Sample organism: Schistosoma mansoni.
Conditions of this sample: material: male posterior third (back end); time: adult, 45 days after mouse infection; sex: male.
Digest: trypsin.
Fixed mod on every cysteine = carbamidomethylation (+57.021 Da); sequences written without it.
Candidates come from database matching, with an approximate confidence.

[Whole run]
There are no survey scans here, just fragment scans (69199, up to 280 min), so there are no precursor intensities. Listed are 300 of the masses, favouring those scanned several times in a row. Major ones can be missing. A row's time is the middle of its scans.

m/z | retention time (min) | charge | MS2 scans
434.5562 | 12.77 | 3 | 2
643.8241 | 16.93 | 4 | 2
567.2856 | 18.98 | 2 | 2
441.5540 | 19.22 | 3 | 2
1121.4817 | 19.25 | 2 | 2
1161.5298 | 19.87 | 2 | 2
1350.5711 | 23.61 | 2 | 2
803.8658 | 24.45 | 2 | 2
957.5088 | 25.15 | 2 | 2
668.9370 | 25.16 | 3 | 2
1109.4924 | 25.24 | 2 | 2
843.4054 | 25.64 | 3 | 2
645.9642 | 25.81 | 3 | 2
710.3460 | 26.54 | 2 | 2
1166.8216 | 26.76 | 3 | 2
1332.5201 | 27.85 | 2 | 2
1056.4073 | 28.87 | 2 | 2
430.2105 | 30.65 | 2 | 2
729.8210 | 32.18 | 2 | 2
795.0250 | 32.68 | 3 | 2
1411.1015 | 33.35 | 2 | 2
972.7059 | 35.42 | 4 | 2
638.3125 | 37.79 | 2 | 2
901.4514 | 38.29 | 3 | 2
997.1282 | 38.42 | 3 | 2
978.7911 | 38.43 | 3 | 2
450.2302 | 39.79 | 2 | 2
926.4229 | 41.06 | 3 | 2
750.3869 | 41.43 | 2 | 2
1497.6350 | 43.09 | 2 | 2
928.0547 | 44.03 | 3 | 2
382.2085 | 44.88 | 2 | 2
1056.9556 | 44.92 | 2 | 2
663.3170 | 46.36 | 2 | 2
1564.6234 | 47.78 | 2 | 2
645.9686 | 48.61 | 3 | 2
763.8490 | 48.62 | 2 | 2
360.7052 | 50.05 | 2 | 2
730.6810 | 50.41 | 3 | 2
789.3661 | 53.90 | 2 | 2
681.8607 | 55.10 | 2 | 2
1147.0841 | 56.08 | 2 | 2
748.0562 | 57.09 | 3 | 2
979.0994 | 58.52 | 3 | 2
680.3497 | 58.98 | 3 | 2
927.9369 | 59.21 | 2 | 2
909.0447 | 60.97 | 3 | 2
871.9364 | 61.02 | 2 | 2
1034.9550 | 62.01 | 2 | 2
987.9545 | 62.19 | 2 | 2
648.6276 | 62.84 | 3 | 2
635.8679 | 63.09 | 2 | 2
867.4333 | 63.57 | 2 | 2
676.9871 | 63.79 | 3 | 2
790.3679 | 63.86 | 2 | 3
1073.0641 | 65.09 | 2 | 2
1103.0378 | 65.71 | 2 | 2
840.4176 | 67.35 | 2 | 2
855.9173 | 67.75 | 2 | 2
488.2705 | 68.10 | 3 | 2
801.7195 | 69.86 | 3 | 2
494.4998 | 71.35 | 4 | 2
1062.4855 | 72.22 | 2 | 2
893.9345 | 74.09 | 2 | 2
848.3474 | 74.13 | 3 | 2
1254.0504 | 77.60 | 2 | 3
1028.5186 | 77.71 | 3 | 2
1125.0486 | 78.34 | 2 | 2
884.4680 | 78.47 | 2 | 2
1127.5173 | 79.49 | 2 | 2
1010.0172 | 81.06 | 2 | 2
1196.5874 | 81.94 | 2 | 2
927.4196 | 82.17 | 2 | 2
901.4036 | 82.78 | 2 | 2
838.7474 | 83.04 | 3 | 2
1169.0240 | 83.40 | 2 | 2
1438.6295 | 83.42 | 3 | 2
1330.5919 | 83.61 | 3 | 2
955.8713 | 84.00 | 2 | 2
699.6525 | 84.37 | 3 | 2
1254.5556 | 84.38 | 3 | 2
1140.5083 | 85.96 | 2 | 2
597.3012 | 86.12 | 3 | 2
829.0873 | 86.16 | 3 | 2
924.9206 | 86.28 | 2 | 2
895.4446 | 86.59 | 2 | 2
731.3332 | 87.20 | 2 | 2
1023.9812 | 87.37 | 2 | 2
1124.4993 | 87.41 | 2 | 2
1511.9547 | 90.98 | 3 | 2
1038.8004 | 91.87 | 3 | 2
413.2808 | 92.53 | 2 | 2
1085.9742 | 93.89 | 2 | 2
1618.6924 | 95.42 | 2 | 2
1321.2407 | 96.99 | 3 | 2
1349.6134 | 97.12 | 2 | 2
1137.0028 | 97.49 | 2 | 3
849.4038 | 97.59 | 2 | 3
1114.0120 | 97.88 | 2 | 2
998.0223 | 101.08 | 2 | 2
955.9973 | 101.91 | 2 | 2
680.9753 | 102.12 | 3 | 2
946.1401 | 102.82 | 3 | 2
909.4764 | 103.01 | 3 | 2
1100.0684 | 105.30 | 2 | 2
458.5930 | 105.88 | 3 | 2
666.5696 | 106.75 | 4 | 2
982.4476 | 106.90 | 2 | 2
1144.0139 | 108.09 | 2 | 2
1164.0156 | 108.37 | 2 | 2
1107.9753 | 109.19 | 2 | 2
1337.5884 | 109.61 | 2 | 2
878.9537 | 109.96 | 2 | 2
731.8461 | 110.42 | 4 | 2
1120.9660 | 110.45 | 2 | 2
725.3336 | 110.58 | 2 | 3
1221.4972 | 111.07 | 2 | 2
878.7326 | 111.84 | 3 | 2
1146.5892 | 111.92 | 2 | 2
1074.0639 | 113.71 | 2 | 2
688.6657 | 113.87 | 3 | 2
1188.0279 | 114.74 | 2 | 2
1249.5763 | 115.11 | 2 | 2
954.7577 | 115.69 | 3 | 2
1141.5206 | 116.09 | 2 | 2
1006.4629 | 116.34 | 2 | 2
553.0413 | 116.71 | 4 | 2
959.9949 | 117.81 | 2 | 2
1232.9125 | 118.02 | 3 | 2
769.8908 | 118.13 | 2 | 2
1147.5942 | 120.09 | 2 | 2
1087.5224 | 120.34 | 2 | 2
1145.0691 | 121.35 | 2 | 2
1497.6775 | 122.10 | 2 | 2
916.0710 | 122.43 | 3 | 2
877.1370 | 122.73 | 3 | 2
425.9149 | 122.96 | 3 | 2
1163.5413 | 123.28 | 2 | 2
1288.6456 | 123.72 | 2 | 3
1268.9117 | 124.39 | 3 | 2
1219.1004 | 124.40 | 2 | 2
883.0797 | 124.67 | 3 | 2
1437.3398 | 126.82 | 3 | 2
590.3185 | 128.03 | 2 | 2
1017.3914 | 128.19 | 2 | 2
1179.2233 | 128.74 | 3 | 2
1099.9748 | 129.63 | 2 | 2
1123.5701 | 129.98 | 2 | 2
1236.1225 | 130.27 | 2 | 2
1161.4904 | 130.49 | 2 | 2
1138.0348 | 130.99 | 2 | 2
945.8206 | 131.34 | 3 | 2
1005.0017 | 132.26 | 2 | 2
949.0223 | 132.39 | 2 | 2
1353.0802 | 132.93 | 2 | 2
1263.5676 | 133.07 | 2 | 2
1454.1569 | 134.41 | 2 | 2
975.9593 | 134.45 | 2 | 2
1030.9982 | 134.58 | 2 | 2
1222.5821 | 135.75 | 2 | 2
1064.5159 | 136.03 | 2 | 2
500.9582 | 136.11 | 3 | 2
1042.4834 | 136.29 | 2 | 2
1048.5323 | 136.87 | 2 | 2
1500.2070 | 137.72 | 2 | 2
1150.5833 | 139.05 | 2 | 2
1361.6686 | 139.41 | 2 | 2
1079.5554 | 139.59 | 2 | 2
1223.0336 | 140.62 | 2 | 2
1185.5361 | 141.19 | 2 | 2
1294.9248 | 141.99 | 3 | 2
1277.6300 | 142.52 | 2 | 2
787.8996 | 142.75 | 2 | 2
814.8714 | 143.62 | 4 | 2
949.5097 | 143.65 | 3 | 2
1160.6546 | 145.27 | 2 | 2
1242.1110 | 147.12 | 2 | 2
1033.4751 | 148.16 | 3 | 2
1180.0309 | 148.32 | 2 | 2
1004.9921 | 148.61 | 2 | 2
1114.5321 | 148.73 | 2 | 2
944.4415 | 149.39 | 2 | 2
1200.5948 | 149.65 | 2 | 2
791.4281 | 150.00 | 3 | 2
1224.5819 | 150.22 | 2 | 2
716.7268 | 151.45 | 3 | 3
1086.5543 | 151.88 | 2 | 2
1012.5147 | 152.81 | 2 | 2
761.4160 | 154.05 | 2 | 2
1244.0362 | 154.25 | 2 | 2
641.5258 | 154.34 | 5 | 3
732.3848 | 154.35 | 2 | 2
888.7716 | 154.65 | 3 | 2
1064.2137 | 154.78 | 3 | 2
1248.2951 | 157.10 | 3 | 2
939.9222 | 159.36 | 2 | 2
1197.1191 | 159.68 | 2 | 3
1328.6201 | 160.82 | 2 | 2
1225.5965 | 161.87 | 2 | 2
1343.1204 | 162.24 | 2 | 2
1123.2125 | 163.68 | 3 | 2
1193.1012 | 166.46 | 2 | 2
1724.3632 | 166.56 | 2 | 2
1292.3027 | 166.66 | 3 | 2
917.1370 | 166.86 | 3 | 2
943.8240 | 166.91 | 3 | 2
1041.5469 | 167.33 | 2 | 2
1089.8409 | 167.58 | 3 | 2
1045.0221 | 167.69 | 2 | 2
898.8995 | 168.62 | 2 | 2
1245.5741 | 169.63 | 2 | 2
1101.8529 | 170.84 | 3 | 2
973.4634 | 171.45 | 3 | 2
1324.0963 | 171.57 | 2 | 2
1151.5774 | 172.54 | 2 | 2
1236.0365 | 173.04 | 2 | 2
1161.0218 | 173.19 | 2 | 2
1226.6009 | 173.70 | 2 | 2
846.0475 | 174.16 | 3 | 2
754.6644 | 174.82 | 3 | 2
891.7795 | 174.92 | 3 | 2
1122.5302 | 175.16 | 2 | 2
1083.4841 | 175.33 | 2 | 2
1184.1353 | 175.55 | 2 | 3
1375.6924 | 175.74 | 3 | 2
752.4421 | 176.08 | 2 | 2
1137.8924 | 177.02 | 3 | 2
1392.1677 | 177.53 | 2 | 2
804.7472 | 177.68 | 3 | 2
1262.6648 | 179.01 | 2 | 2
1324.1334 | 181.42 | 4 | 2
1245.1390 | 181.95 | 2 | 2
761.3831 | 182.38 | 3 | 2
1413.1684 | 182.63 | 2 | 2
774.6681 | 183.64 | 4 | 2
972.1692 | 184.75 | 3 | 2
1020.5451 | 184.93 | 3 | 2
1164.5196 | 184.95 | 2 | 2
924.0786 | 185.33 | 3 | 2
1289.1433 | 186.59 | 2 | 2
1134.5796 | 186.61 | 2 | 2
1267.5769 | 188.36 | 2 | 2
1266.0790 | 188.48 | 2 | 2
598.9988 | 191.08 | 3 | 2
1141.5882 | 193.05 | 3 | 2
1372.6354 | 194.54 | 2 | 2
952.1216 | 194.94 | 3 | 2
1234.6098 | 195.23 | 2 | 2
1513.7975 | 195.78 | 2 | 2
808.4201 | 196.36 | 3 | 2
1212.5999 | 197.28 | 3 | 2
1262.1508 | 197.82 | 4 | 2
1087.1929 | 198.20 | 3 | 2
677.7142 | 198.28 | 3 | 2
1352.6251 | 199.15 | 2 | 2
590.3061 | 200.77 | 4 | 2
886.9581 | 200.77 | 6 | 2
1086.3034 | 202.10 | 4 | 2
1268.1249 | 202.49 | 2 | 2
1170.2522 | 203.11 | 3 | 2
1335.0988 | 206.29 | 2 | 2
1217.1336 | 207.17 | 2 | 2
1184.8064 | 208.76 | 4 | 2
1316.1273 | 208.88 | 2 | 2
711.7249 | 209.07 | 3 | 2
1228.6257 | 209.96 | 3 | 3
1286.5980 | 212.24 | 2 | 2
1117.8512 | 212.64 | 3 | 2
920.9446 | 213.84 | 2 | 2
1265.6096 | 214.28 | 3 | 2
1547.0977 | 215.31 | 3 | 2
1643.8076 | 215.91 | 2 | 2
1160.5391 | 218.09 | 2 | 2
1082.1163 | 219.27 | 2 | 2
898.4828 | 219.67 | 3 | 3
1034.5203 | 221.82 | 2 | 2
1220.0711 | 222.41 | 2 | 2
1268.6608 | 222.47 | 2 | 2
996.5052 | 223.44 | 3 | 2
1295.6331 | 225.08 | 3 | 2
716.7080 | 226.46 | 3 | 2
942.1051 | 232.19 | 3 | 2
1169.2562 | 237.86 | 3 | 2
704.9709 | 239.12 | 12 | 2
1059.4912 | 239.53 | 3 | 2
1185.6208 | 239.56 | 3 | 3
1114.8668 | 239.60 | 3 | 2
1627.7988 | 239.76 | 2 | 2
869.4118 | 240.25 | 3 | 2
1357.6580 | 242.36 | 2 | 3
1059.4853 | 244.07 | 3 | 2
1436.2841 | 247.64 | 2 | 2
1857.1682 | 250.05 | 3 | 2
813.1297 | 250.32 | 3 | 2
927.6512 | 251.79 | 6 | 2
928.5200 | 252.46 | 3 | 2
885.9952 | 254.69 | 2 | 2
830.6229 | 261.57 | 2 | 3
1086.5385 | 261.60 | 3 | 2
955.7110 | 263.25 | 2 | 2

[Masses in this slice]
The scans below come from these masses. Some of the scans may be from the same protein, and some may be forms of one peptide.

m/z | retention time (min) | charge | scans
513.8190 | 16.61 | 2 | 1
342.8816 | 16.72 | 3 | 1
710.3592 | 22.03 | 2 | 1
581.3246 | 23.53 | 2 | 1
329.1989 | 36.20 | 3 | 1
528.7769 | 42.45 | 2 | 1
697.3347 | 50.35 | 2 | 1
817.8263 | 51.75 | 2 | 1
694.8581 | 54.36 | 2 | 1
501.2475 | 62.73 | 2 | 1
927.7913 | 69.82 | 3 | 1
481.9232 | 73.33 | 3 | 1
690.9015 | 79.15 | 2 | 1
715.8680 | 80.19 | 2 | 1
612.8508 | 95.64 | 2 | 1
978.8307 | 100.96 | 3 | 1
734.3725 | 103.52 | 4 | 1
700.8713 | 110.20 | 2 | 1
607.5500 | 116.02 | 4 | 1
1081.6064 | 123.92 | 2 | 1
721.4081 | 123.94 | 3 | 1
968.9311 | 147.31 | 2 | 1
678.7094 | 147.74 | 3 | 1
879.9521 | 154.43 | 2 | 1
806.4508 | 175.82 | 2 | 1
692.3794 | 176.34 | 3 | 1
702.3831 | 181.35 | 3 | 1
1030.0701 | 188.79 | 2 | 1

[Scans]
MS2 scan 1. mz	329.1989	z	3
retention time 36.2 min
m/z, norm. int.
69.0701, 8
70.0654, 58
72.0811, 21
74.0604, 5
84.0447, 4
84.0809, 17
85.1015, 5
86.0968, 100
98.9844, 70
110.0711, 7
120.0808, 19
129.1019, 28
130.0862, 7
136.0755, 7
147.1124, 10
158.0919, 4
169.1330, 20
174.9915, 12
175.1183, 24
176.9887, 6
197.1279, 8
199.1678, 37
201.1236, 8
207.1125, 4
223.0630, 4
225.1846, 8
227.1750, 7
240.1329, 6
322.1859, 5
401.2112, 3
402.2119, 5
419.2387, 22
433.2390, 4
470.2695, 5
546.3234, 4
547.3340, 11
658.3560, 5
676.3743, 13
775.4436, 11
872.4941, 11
Top hit: LPVEKPFR
Match confidence: 99%
From: Putative eukaryotic translation initiation factor 4b/4h (G4VM15)
Annotation: y(1)+ (175.1183), y(2)+ (322.1859), y(3)+ (419.2387), y(4)+ (547.3340), y(5)+ (676.3743), y(6)+ (775.4436), y(7)+ (872.4941), y(1)-NH3+ (158.0919), y(3)-NH3+ (402.2119), int PV-CO (169.1330), int PV (197.1279), immonium P (70.0654), immonium V (72.0811), immonium E-H2O (84.0447), immonium K-NH3 (84.0809), immonium L/I (86.0968), immonium F (120.0808)

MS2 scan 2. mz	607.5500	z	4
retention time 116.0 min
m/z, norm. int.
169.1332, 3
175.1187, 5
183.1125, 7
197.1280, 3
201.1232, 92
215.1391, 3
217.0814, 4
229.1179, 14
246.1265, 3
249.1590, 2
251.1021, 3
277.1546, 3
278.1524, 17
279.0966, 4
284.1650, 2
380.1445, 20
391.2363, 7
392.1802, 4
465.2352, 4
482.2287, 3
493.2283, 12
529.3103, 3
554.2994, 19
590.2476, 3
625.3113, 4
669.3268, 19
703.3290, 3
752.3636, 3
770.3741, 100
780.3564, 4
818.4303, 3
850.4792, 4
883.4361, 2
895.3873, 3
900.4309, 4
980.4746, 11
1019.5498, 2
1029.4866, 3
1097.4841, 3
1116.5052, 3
Top hit: unknown

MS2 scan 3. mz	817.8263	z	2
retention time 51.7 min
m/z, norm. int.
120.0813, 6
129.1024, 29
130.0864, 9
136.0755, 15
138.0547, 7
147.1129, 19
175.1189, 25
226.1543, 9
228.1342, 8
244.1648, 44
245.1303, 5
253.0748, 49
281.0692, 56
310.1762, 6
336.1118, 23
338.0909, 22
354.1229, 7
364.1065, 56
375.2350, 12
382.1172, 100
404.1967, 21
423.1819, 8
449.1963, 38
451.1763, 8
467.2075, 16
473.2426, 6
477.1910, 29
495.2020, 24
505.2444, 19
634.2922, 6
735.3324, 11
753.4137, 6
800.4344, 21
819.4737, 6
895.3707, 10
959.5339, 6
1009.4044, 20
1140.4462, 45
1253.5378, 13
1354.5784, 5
Top hit: not identified

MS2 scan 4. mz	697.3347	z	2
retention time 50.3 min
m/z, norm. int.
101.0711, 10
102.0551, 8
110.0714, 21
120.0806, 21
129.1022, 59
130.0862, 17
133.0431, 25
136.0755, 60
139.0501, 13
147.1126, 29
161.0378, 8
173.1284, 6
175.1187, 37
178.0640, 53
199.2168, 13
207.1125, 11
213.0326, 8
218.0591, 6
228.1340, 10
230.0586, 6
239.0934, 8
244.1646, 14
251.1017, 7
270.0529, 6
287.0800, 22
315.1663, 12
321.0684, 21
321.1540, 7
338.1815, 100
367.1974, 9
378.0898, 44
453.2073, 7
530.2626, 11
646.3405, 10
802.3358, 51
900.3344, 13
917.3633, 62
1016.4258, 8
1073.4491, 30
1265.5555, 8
Top hit: KGESYGEIYGYK
Match confidence: 90%
From: Synapse formation protein (G4VSB8)
Annotation: y(1)+ (147.1126), y(3)+ (367.1974), y(4)+ (530.2626), b(3)+ (315.1663), y(1)-H2O+ (129.1022), y(1)-NH3+ (130.0862), immonium E (102.0551), immonium Y (136.0755)

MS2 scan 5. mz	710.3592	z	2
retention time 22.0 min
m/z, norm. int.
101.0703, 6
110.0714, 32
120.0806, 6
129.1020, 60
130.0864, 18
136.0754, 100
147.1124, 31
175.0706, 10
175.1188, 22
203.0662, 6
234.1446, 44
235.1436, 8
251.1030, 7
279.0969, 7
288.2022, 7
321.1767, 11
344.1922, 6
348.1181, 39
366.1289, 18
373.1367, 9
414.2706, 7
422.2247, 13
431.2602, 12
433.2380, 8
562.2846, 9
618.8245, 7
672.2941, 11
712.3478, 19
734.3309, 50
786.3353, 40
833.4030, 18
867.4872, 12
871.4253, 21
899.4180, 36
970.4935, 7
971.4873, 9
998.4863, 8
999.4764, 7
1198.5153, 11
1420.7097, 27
Top hit: REEAGENLVTSSK
Match confidence: 99%
From: Basigin (A0A5K4F2R6)
Annotation: y(1)+ (147.1124), y(2)+ (234.1446), y(3)+ (321.1767), y(4)+ (422.2247), b(6)+ (672.2941), b(7)+ (786.3353), b(8)+ (899.4180), b(9)+ (998.4863), y(1)-H2O+ (129.1020), y(1)-NH3+ (130.0864), a(8)+ (871.4253), a(9)+ (970.4935)

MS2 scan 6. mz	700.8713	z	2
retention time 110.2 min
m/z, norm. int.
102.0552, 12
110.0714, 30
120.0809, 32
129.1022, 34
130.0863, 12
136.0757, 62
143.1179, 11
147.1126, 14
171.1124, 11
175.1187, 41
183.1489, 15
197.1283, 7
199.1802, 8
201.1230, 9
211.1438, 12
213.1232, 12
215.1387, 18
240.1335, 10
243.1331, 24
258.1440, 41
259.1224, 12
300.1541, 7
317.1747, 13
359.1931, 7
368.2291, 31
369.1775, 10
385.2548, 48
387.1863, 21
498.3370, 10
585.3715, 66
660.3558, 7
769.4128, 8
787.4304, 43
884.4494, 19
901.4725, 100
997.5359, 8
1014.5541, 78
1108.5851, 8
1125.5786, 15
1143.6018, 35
Top hit: SGLELNSDSLPIR
Match confidence: 99%
From: Eukaryotic translation initiation factor 2 subunit 1 (Q95W35)
Annotation: y(1)+ (175.1187), y(3)+ (385.2548), y(4)+ (498.3370), y(5)+ (585.3715), y(7)+ (787.4304), y(8)+ (901.4725), y(9)+ (1014.5541), y(10)+ (1143.6018), b(3)+ (258.1440), b(4)+ (387.1863), y(3)-NH3+ (368.2291), y(7)-H2O+ (769.4128), y(8)-NH3+ (884.4494), y(9)-NH3+ (997.5359), y(10)-H2O+ (1125.5786), b(3)-H2O+ (240.1335), b(4)-H2O+ (369.1775), a(4)+ (359.1931), int GL-CO (143.1179), int GL (171.1124), int LP-CO (183.1489), int SL (201.1230), int LP (211.1438), int LE-CO (215.1387), int LE (243.1331), int GLE (300.1541), immonium E (102.0552)

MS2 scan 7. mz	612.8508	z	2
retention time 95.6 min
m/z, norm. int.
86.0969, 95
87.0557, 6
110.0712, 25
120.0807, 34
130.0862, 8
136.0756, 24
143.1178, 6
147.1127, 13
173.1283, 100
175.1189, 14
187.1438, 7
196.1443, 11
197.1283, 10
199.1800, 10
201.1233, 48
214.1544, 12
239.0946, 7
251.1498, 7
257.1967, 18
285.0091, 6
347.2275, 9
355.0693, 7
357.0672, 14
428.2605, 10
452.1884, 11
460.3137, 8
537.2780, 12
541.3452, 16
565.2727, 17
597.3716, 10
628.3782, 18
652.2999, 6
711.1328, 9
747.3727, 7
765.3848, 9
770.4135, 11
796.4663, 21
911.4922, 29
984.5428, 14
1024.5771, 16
Top hit: SLLDGAAHLSLK
Match confidence: 99%
From: RRM domain-containing protein (A0A5K4F3L3)
Annotation: y(1)+ (147.1127), y(3)+ (347.2275), y(4)+ (460.3137), y(5)+ (597.3716), y(8)+ (796.4663), y(9)+ (911.4922), y(10)+ (1024.5771), b(2)+ (201.1233), b(8)+ (765.3848), y(1)-NH3+ (130.0862), b(8)-H2O+ (747.3727), a(2)+ (173.1283), int HL (251.1498), immonium L/I (86.0969), immonium H (110.0712)

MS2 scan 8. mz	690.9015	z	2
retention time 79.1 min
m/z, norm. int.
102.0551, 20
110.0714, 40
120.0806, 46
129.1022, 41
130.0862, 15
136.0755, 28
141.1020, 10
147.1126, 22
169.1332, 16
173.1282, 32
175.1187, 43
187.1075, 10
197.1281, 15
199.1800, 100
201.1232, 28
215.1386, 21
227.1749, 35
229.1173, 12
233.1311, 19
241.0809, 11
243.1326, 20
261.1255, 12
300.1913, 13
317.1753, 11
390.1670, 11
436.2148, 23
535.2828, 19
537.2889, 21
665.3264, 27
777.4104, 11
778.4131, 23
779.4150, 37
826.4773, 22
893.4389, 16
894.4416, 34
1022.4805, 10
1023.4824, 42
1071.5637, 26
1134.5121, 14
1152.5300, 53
Top hit: SLLDGAAHLSLKR
Match confidence: 60%
From: RRM domain-containing protein (A0A5K4F3L3), if the peptide is right
Annotation: y(1)+ (175.1187), b(2)+ (201.1232), a(2)+ (173.1282), immonium H (110.0714)

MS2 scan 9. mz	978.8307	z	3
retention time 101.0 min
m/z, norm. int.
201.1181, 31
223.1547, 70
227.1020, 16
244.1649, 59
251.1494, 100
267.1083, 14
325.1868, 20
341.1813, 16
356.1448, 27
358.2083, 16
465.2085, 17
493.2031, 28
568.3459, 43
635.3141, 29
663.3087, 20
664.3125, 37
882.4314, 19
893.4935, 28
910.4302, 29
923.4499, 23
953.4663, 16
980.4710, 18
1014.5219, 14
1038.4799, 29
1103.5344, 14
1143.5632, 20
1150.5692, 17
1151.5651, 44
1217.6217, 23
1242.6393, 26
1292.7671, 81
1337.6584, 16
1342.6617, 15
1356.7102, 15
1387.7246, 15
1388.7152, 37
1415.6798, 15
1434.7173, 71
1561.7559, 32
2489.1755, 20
Top hit: HLTETATQATSVTTHIVESSQHEIVSK
Match confidence: 90%
From: RRM domain-containing protein (A0A5K4F3L3)
Annotation: y(9)+ (1014.5219), y(10)+ (1143.5632), y(11)+ (1242.6393), y(25)++ (1342.6617), b(2)+ (251.1494), b(8)+ (882.4314), b(9)+ (953.4663), b(23)+ (2489.1755), b(6)-H2O+ (635.3141), b(15)-H2O+ (1561.7559), b(21)-NH3++ (1103.5344), a(2)+ (223.1547)

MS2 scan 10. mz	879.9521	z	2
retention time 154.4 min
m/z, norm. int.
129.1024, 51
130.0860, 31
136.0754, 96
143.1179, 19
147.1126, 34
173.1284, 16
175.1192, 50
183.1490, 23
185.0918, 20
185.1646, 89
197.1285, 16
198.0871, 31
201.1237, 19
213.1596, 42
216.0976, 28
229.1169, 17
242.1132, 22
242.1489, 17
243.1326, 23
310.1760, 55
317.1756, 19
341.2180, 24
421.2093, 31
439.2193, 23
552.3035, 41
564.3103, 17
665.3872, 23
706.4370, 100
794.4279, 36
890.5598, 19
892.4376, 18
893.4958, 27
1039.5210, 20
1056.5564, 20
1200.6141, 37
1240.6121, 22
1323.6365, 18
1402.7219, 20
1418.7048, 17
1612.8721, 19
Top hit: VIQSMGSYVELLEYK
Match confidence: 99%
From: Eukaryotic translation initiation factor 2 subunit 1 (Q95W35)
Annotation: y(1)+ (147.1126), y(2)+ (310.1760), y(3)+ (439.2193), y(4)+ (552.3035), y(5)+ (665.3872), y(6)+ (794.4279), y(7)+ (893.4958), y(8)+ (1056.5564), y(10)+ (1200.6141), b(2)+ (213.1596), b(3)+ (341.2180), y(1)-H2O+ (129.1024), y(1)-NH3+ (130.0860), y(3)-H2O+ (421.2093), a(2)+ (185.1646), int QS-H2O (198.0871), int VE-CO (201.1237), int QS (216.0976), int VE (229.1169), int IQ (242.1489), int EL (243.1326), immonium Y (136.0754)

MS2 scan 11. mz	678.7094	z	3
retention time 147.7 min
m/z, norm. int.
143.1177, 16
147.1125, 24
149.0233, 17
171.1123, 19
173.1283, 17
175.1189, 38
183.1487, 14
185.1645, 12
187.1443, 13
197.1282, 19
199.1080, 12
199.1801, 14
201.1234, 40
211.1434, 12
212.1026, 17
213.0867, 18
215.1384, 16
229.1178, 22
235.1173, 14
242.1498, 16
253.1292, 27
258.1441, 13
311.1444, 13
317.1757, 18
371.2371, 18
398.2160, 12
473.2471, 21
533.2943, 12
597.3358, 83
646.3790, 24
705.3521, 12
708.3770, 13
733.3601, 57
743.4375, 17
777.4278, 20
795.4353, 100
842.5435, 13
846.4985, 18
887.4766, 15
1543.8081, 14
Top hit: APLITETASLELPTPEPVR
Match confidence: 60%
From: RRM domain-containing protein (A0A5K4F3L3), if the peptide is right
Annotation: y(1)+ (175.1189), y(3)+ (371.2371), y(5)+ (597.3358), y(7)+ (795.4353), y(7)-H2O+ (777.4278)

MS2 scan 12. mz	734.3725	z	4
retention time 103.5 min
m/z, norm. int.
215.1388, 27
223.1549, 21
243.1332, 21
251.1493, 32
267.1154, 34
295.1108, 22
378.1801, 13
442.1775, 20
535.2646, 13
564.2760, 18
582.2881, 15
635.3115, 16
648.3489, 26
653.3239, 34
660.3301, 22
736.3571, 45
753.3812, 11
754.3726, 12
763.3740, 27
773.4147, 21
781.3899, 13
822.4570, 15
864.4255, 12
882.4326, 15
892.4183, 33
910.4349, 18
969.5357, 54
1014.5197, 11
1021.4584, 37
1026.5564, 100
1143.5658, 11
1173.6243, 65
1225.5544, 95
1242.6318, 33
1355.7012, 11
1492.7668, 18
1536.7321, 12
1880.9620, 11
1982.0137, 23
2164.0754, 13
The same neutral mass as scan 9, at another charge, but 3 min later. Shared peaks include scan 9's b(2)+, b(8)+, y(9)+, y(10)+ and y(11)+.
Top hit: HLTETATQATSVTTHIVESSQHEIVSK
Match confidence: 90%
From: RRM domain-containing protein (A0A5K4F3L3)
Annotation: y(9)+ (1014.5197), y(10)+ (1143.5658), y(11)+ (1242.6318), y(12)+ (1355.7012), y(13)+ (1492.7668), y(17)+ (1880.9620), y(18)+ (1982.0137), b(2)+ (251.1493), b(5)+ (582.2881), b(6)+ (653.3239), b(7)+ (754.3726), b(8)+ (882.4326), y(4)-NH3++ (215.1388), y(20)-NH3+ (2164.0754), b(5)-H2O+ (564.2760), b(6)-H2O+ (635.3115), b(7)-H2O+ (736.3571), b(8)-H2O+ (864.4255), b(15)-H2O++ (781.3899), a(2)+ (223.1549)

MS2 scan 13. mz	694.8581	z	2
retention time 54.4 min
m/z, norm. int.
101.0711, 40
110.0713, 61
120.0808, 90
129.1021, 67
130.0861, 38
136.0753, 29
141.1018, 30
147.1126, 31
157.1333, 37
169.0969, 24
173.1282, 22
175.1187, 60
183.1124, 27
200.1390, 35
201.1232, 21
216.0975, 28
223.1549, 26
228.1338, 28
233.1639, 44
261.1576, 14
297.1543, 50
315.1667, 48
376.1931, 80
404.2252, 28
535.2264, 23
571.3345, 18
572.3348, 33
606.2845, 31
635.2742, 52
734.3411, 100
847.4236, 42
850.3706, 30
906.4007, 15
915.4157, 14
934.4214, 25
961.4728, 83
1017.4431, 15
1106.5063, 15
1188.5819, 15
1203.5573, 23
Top hit: VTNINIVSGDGGSR
Match confidence: 99%
From: Putative eukaryotic translation initiation factor 4b/4h (G4VM15)
Annotation: y(1)+ (175.1187), y(4)+ (376.1931), y(7)+ (635.2742), y(8)+ (734.3411), y(9)+ (847.4236), y(10)+ (961.4728), b(2)+ (201.1232), b(3)+ (315.1667), b(2)-H2O+ (183.1124), b(3)-H2O+ (297.1543), a(2)+ (173.1282), int NI-CO (200.1390), int TN (216.0975), int NI (228.1338)

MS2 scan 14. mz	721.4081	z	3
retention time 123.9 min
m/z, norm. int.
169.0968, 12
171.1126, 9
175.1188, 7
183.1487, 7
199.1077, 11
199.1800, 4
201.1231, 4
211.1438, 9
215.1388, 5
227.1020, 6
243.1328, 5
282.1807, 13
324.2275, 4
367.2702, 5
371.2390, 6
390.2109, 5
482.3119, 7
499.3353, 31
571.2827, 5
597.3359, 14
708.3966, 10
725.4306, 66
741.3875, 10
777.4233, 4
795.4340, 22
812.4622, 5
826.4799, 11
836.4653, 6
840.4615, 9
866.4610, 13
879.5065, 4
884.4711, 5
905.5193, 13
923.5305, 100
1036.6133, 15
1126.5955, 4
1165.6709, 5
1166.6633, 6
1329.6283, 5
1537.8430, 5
Top hit: APLITETASLELPTPEPVRK
Match confidence: 99%
From: RRM domain-containing protein (A0A5K4F3L3)
Annotation: y(4)+ (499.3353), y(6)+ (725.4306), y(7)+ (826.4799), y(8)+ (923.5305), y(9)+ (1036.6133), y(14)+ (1537.8430), b(2)+ (169.0968), b(3)+ (282.1807), b(9)+ (884.4711), b(11)+ (1126.5955), y(4)-NH3+ (482.3119), y(8)-H2O+ (905.5193), b(7)-H2O+ (708.3966), b(9)-H2O+ (866.4610), int PT-CO (171.1126), int PL-CO (183.1487), int PT (199.1077), int SL (201.1231), int PL (211.1438), int IT (215.1388), int PE (227.1020), int LE (243.1328), int PLI (324.2275)

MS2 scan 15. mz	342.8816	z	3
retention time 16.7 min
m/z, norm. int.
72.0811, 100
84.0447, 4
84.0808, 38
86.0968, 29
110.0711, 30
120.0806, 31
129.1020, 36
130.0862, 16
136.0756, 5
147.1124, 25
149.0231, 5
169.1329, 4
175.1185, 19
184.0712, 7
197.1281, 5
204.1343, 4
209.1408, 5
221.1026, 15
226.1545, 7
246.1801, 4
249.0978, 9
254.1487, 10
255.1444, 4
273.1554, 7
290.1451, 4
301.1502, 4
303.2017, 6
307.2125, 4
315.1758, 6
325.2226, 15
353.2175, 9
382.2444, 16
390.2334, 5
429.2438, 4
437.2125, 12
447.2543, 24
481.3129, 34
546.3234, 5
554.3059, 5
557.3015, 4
Top hit: KPVGVVGSGVK
Match confidence: 99%
From: SRP40_C domain-containing protein (A0A5K4EKH2)
Annotation: y(1)+ (147.1124), y(2)+ (246.1801), y(3)+ (303.2017), y(4)+ (390.2334), y(5)+ (447.2543), y(6)+ (546.3234), b(2)+ (226.1545), b(3)+ (325.2226), b(4)+ (382.2444), b(5)+ (481.3129), y(1)-H2O+ (129.1020), y(1)-NH3+ (130.0862), y(5)-H2O+ (429.2438), b(3)-H2O+ (307.2125), int PV-CO (169.1329), int PV (197.1281), int PVG (254.1487), int VGSG (301.1502), int PVGV (353.2175), immonium V (72.0811), immonium K-NH3 (84.0808)

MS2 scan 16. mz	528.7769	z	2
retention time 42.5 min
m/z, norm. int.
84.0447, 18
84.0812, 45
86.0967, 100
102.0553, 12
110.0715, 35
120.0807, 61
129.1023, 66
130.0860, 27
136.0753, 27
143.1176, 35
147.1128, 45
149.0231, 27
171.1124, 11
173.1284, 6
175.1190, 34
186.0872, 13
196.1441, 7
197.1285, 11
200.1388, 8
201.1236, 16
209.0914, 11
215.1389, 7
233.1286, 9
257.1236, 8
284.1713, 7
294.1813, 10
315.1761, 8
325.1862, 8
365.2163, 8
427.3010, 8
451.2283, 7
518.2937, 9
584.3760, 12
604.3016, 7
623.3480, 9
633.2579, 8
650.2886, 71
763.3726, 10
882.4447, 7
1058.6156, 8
Top hit: RAGSYDIFK
Match confidence: 90%
From: Eukaryotic translation initiation factor 2 subunit 1 (Q95W35)
Annotation: y(1)+ (147.1128), y(2)+ (294.1813), b(6)+ (650.2886), b(7)+ (763.3726), y(1)-H2O+ (129.1023), y(1)-NH3+ (130.0860), y(8)-H2O+ (882.4447), b(6)-NH3+ (633.2579), immonium K-NH3 (84.0812), immonium L/I (86.0967), immonium F (120.0807), immonium Y (136.0753)

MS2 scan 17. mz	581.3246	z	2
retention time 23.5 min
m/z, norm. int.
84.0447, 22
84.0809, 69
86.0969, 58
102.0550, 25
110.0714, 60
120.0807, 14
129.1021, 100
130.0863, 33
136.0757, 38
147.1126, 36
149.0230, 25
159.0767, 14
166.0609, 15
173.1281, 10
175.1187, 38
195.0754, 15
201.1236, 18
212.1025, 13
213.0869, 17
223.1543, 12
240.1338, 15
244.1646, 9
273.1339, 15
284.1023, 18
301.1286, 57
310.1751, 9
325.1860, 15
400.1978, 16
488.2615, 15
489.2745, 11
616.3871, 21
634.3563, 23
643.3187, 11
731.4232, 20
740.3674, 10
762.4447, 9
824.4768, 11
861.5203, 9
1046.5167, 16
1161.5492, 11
Top hit: YHVKPNLYK
Match confidence: 99%
From: Basigin (A0A5K4F2R6)
Annotation: y(1)+ (147.1126), y(2)+ (310.1751), y(5)+ (634.3563), y(6)+ (762.4447), y(7)+ (861.5203), b(2)+ (301.1286), b(3)+ (400.1978), y(1)-H2O+ (129.1021), y(1)-NH3+ (130.0863), a(2)+ (273.1339), int PNL (325.1860), immonium K-NH3 (84.0809), immonium L/I (86.0969), immonium H (110.0714), immonium Y (136.0757)

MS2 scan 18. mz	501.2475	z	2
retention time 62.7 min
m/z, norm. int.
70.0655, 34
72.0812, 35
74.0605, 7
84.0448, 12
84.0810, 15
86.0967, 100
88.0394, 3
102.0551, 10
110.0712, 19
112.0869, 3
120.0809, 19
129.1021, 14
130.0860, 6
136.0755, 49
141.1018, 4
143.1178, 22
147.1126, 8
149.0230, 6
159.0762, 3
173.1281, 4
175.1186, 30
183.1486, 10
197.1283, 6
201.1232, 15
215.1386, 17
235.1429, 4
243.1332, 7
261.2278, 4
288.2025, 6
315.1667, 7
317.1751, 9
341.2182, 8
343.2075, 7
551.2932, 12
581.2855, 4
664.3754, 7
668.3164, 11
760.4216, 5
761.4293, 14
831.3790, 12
Top hit: AVYSCFVR
Match confidence: 98%
From: Basigin (A0A5K4F2R6)
Annotation: y(1)+ (175.1186), y(4)+ (581.2855), y(5)+ (668.3164), y(6)+ (831.3790), a(2)+ (143.1178), immonium V (72.0812), immonium R-NH3 (112.0869), immonium F (120.0809), immonium Y (136.0755)

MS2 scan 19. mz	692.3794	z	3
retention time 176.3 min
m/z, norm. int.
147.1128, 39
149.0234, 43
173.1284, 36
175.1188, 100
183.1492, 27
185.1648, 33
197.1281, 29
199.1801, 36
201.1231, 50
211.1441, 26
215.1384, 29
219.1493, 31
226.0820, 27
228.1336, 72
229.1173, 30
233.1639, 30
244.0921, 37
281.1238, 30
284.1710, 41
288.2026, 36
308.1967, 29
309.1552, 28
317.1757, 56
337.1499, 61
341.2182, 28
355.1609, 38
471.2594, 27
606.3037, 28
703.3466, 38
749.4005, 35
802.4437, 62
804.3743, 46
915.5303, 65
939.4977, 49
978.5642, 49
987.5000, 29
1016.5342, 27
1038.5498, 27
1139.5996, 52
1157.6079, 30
Top hit: INLIAPPLYVLTTQTM[Oxidation]DR
Match confidence: 60%
From: Eukaryotic translation initiation factor 2 subunit 1 (Q95W35), if the peptide is right
Annotation: y(1)+ (175.1188), b(2)+ (228.1336), b(3)+ (341.2182), y(9)-CH4SO+ (1016.5342), b(9)-NH3+ (978.5642)

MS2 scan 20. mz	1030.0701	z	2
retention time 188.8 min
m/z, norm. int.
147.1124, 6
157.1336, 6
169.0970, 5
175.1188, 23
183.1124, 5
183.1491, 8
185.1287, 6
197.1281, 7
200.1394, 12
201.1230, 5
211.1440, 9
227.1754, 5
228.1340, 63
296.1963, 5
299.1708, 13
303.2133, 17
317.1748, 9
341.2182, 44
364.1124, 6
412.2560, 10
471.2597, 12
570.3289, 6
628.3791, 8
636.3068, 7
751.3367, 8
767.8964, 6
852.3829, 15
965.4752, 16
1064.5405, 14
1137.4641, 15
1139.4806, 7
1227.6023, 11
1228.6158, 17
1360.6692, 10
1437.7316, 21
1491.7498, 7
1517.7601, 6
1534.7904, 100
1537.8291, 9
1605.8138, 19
Top hit: INLIAPPLYVLTTQTMDR
Match confidence: 99%
From: Eukaryotic translation initiation factor 2 subunit 1 (Q95W35)
Annotation: y(1)+ (175.1188), y(6)+ (751.3367), y(7)+ (852.3829), y(8)+ (965.4752), y(9)+ (1064.5405), y(10)+ (1227.6023), y(12)+ (1437.7316), y(13)+ (1534.7904), y(13)++ (767.8964), y(14)+ (1605.8138), b(2)+ (228.1340), b(3)+ (341.2182), y(13)-NH3+ (1517.7601), a(2)+ (200.1394), int IA-CO (157.1336), int AP (169.0970), int PL-CO (183.1491), int IA (185.1287), int PL (211.1440), int LI (227.1754), int NLIA (412.2560), int PPLY (471.2597), int PPLYV (570.3289)

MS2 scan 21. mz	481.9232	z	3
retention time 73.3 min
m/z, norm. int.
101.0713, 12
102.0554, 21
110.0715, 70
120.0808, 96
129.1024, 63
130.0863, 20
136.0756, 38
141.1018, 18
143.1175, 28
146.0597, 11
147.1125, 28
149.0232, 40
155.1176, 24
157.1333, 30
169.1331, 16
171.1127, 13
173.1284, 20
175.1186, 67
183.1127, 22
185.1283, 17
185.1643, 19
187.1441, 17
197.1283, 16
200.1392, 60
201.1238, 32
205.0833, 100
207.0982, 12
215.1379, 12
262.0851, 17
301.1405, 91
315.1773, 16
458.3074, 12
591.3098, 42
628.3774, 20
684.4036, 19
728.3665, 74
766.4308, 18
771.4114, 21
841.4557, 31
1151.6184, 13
Top hit: NIGGM[Oxidation]ILHSELSR picked at isotope +1
Match confidence: 70%
From: Eukaryotic translation initiation factor 2 subunit 1 (Q95W35), if the peptide is right
Annotation: y(1)+ (175.1186), y(5)+ (591.3098), y(6)+ (728.3665), y(7)+ (841.4557), y(11)-CH4SO+ (1151.6184), a(2)+ (200.1392), int GGM[Oxidation] (262.0851), immonium E (102.0554), immonium H (110.0715)

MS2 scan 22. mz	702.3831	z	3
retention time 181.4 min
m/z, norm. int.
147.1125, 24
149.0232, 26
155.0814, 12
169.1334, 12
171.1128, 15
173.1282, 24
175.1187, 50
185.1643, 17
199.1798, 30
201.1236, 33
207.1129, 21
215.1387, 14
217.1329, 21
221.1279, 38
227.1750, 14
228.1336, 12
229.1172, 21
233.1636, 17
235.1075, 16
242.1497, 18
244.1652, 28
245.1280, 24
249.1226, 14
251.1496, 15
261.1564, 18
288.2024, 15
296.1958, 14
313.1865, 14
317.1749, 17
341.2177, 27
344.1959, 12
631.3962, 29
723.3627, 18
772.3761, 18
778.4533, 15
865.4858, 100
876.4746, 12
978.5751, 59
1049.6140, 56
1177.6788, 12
Top hit: IHM[Oxidation]LFNIPFVIQYVEPK picked at isotope +1
Match confidence: 35%
Alternatives: SEIGFERQRGVYRPAALR (prob. 15%)
More than one peptide fits the precursor and some of the fragments.
From: Synapse formation protein (G4VSB8), if the peptide is right
Annotation, assuming the first: y(1)+ (147.1125), y(2)+ (244.1652), y(7)+ (876.4746), b(2)+ (251.1496), b(6)+ (772.3761)

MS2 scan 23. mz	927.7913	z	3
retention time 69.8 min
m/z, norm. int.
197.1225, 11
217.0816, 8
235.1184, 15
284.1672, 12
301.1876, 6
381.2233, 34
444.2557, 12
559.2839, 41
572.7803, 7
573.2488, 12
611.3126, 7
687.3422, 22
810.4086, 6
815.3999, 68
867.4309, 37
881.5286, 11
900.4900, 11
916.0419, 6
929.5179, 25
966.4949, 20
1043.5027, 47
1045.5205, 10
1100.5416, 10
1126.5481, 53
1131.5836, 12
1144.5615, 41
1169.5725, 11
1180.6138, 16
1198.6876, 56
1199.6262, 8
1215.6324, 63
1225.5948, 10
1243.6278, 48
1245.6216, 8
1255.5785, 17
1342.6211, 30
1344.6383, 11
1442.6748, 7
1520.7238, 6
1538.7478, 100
Top hit: RSTVDQQIDTVPVSSSDVGAQTEPHK
Match confidence: 99%
From: RRM domain-containing protein (A0A5K4F3L3)
Annotation: y(2)+ (284.1672), y(3)+ (381.2233), y(5)+ (611.3126), y(7)+ (810.4086), y(8)+ (867.4309), y(9)+ (966.4949), y(12)+ (1255.5785), y(13)+ (1342.6211), y(15)+ (1538.7478), y(22)++ (1169.5725), b(4)+ (444.2557), b(5)+ (559.2839), b(6)+ (687.3422), b(7)+ (815.3999), b(9)+ (1043.5027), b(10)+ (1144.5615), b(10)++ (572.7803), b(11)+ (1243.6278), y(15)-H2O+ (1520.7238), b(10)-H2O+ (1126.5481), a(11)+ (1215.6324), int DT (217.0816), int PH (235.1184), int PVSSSD (573.2488)

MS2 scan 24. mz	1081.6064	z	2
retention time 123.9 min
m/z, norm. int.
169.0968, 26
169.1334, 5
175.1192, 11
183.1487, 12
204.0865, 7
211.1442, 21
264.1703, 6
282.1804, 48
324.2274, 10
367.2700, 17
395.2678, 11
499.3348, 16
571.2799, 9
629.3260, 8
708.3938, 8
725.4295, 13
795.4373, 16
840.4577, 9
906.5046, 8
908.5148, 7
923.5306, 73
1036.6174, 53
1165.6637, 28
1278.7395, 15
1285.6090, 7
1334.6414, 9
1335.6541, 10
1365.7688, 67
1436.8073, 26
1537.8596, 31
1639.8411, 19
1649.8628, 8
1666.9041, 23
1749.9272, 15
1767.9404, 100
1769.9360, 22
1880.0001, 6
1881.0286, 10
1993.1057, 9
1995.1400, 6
The same neutral mass as scan 14, at another charge and at about the same time. The peaks in common include scan 14's b(2)+, b(3)+, y(4)+, y(6)+, y(8)+, y(9)+ and y(14)+.
Top hit: APLITETASLELPTPEPVRK
Match confidence: 99%
From: RRM domain-containing protein (A0A5K4F3L3)
Annotation: y(4)+ (499.3348), y(6)+ (725.4295), y(8)+ (923.5306), y(9)+ (1036.6174), y(10)+ (1165.6637), y(11)+ (1278.7395), y(12)+ (1365.7688), y(13)+ (1436.8073), y(14)+ (1537.8596), y(15)+ (1666.9041), y(16)+ (1767.9404), y(17)+ (1881.0286), b(2)+ (169.0968), b(3)+ (282.1804), b(4)+ (395.2678), y(8)-NH3+ (906.5046), y(15)-NH3+ (1649.8628), y(16)-H2O+ (1749.9272), b(3)-H2O+ (264.1703), b(7)-H2O+ (708.3938), a(4)+ (367.2700), int PL-CO (183.1487), int PL (211.1442), int PLI (324.2274)

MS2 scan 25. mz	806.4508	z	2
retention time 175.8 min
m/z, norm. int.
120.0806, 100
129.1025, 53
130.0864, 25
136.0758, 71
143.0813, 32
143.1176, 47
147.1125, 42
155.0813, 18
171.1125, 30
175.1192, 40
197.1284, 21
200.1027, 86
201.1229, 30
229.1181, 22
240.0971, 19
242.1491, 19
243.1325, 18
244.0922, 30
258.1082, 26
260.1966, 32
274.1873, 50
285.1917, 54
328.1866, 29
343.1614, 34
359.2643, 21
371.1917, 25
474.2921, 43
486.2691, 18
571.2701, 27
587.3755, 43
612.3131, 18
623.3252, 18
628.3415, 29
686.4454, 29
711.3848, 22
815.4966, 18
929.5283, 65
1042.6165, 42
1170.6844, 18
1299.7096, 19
Top hit: AAGLEQLNEVLDVIK
Match confidence: 99%
From: Eukaryotic translation initiation factor 2 subunit 1 (Q95W35)
Annotation: y(1)+ (147.1125), y(2)+ (260.1966), y(3)+ (359.2643), y(4)+ (474.2921), y(5)+ (587.3755), y(6)+ (686.4454), y(8)+ (929.5283), y(9)+ (1042.6165), y(11)+ (1299.7096), b(2)+ (143.0813), b(3)+ (200.1027), y(1)-H2O+ (129.1025), y(1)-NH3+ (130.0864), int AGL (242.1491), int VLD (328.1866), int NEV (343.1614), int LEQ (371.1917)

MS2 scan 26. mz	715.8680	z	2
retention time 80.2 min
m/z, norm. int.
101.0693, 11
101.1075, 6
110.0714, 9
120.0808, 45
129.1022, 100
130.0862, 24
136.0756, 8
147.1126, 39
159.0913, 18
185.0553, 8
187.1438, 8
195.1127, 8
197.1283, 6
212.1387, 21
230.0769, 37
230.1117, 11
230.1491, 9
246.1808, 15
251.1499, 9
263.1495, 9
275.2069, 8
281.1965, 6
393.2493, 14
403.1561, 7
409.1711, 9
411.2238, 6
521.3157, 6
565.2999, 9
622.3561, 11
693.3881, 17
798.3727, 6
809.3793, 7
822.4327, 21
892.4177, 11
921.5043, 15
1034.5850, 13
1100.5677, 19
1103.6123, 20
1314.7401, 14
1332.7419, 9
Top hit: KTS[Phospho]LVEATQFVK
Match confidence: 98%
From: RRM domain-containing protein (A0A5K4F3L3)
Annotation: y(1)+ (147.1126), y(2)+ (246.1808), y(3)+ (393.2493), y(5)+ (622.3561), y(6)+ (693.3881), y(7)+ (822.4327), y(8)+ (921.5043), y(9)+ (1034.5850), b(2)+ (230.1491), b(7)+ (809.3793), y(1)-H2O+ (129.1022), y(1)-NH3+ (130.0862), y(10)-H3PO4+ (1103.6123), b(2)-H2O+ (212.1387), b(8)-H2O+ (892.4177), a(1)+ (101.1075), int TQ (230.1117), immonium Q (101.0693), immonium F (120.0808)

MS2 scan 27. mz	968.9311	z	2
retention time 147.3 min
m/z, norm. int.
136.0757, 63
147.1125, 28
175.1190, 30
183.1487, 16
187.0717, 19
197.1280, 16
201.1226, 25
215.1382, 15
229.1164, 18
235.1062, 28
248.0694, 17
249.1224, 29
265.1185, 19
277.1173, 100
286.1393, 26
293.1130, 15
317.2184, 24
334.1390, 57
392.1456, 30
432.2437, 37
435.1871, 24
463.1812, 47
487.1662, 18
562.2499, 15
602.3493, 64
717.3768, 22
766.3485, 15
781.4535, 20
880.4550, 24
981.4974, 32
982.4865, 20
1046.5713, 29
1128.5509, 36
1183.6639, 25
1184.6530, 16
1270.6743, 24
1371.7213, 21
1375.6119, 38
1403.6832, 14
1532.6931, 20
Top hit: ADFEVSCFTYDGIDAVK
Match confidence: 99%
From: Eukaryotic translation initiation factor 2 subunit 1 (Q95W35)
Annotation: y(1)+ (147.1125), y(3)+ (317.2184), y(4)+ (432.2437), y(6)+ (602.3493), y(7)+ (717.3768), y(9)+ (981.4974), y(10)+ (1128.5509), y(12)+ (1375.6119), b(2)+ (187.0717), b(3)+ (334.1390), b(4)+ (463.1812), b(5)+ (562.2499), a(4)+ (435.1871), int EV-CO (201.1226), int EV (229.1164), int SC (248.0694), int FT (249.1224), int TY (265.1185), int FE (277.1173), int DGI (286.1393), int DFE (392.1456), immonium Y (136.0757)

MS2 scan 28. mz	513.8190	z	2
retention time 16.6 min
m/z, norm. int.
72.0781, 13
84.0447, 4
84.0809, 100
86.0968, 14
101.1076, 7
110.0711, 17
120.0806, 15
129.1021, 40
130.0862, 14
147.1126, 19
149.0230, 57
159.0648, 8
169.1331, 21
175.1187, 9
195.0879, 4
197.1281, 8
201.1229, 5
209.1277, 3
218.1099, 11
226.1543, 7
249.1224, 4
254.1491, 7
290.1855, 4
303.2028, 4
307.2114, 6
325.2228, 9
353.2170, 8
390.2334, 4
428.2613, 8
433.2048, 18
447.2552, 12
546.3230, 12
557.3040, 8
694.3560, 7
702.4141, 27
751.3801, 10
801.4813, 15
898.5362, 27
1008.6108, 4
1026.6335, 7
Same neutral mass as scan 15, at another charge and at about the same time. The peaks in common include scan 15's b(2)+, b(3)+, y(1)+, y(3)+, y(4)+, y(5)+ and y(6)+.
Top hit: KPVGVVGSGVK
Match confidence: 99%
From: SRP40_C domain-containing protein (A0A5K4EKH2)
Annotation: y(1)+ (147.1126), y(3)+ (303.2028), y(4)+ (390.2334), y(5)+ (447.2552), y(6)+ (546.3230), y(8)+ (702.4141), y(9)+ (801.4813), y(10)+ (898.5362), b(2)+ (226.1543), b(3)+ (325.2228), y(1)-H2O+ (129.1021), y(1)-NH3+ (130.0862), b(2)-NH3+ (209.1277), b(3)-H2O+ (307.2114), a(1)+ (101.1076), precursor+ (1026.6335), int PVG (254.1491), int PVGV (353.2170), immonium K-NH3 (84.0809)

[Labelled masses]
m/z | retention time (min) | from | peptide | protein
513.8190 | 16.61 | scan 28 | KPVGVVGSGVK | SRP40_C domain-containing protein (A0A5K4EKH2)
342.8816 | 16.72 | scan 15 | KPVGVVGSGVK | SRP40_C domain-containing protein (A0A5K4EKH2)
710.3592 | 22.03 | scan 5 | REEAGENLVTSSK | Basigin (A0A5K4F2R6)
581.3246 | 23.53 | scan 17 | YHVKPNLYK | Basigin (A0A5K4F2R6)
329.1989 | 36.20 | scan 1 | LPVEKPFR | Putative eukaryotic translation initiation factor 4b/4h (G4VM15)
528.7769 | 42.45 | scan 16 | RAGSYDIFK | Eukaryotic translation initiation factor 2 subunit 1 (Q95W35)
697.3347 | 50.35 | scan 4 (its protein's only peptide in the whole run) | KGESYGEIYGYK | Synapse formation protein (G4VSB8) (rests on one peptide)
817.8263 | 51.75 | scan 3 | no label | -
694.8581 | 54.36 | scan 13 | VTNINIVSGDGGSR | Putative eukaryotic translation initiation factor 4b/4h (G4VM15)
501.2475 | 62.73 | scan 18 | AVYSCFVR | Basigin (A0A5K4F2R6)
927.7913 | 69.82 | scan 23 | RSTVDQQIDTVPVSSSDVGAQTEPHK | RRM domain-containing protein (A0A5K4F3L3)
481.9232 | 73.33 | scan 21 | NIGGM[Oxidation]ILHSELSR picked at isotope +1 (uncertain) | Eukaryotic translation initiation factor 2 subunit 1 (Q95W35), if the peptide is right
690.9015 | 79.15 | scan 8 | SLLDGAAHLSLKR (uncertain) | RRM domain-containing protein (A0A5K4F3L3), if the peptide is right
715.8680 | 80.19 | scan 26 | KTS[Phospho]LVEATQFVK | RRM domain-containing protein (A0A5K4F3L3)
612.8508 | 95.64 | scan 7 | SLLDGAAHLSLK | RRM domain-containing protein (A0A5K4F3L3)
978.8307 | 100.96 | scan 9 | HLTETATQATSVTTHIVESSQHEIVSK | RRM domain-containing protein (A0A5K4F3L3)
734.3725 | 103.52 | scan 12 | HLTETATQATSVTTHIVESSQHEIVSK | RRM domain-containing protein (A0A5K4F3L3)
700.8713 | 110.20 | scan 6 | SGLELNSDSLPIR | Eukaryotic translation initiation factor 2 subunit 1 (Q95W35)
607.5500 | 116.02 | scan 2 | no label | -
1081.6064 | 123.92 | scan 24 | APLITETASLELPTPEPVRK | RRM domain-containing protein (A0A5K4F3L3)
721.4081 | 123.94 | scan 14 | APLITETASLELPTPEPVRK | RRM domain-containing protein (A0A5K4F3L3)
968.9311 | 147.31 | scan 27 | ADFEVSCFTYDGIDAVK | Eukaryotic translation initiation factor 2 subunit 1 (Q95W35)
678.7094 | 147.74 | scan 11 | APLITETASLELPTPEPVR (uncertain) | RRM domain-containing protein (A0A5K4F3L3), if the peptide is right
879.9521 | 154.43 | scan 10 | VIQSMGSYVELLEYK | Eukaryotic translation initiation factor 2 subunit 1 (Q95W35)
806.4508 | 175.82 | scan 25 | AAGLEQLNEVLDVIK | Eukaryotic translation initiation factor 2 subunit 1 (Q95W35)
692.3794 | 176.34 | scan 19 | INLIAPPLYVLTTQTM[Oxidation]DR (uncertain) | Eukaryotic translation initiation factor 2 subunit 1 (Q95W35), if the peptide is right
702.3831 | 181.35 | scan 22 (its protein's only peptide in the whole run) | IHM[Oxidation]LFNIPFVIQYVEPK picked at isotope +1 (only a guess) | Synapse formation protein (G4VSB8), if the peptide is right (rests on one peptide)
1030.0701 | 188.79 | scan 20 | INLIAPPLYVLTTQTMDR | Eukaryotic translation initiation factor 2 subunit 1 (Q95W35)

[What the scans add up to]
- Scans 1 and 13: 2 peptides of Putative eukaryotic translation initiation factor 4b/4h (G4VM15). These scans cover residues 70-77 and 101-114 of its 293 residues.
- Scans 5, 17 and 18: 3 peptides of Basigin (A0A5K4F2R6). These scans cover residues 191-199, 335-342 and 393-405 of its 429 residues.
- Scans 6, 10, 16, 20, 25 and 27: 6 peptides of Eukaryotic translation initiation factor 2 subunit 1 (Q95W35). These scans cover residues 25-39, 144-152, 191-207 and 212-257 of its 328 residues. Scans 19 and 21 may belong here too.
- Scans 7, 9, 12, 14, 23, 24 and 26: 5 peptides of RRM domain-containing protein (A0A5K4F3L3). These scans cover residues 19-45 and 52-120 of its 1310 residues. Scans 8 and 11 may belong here too.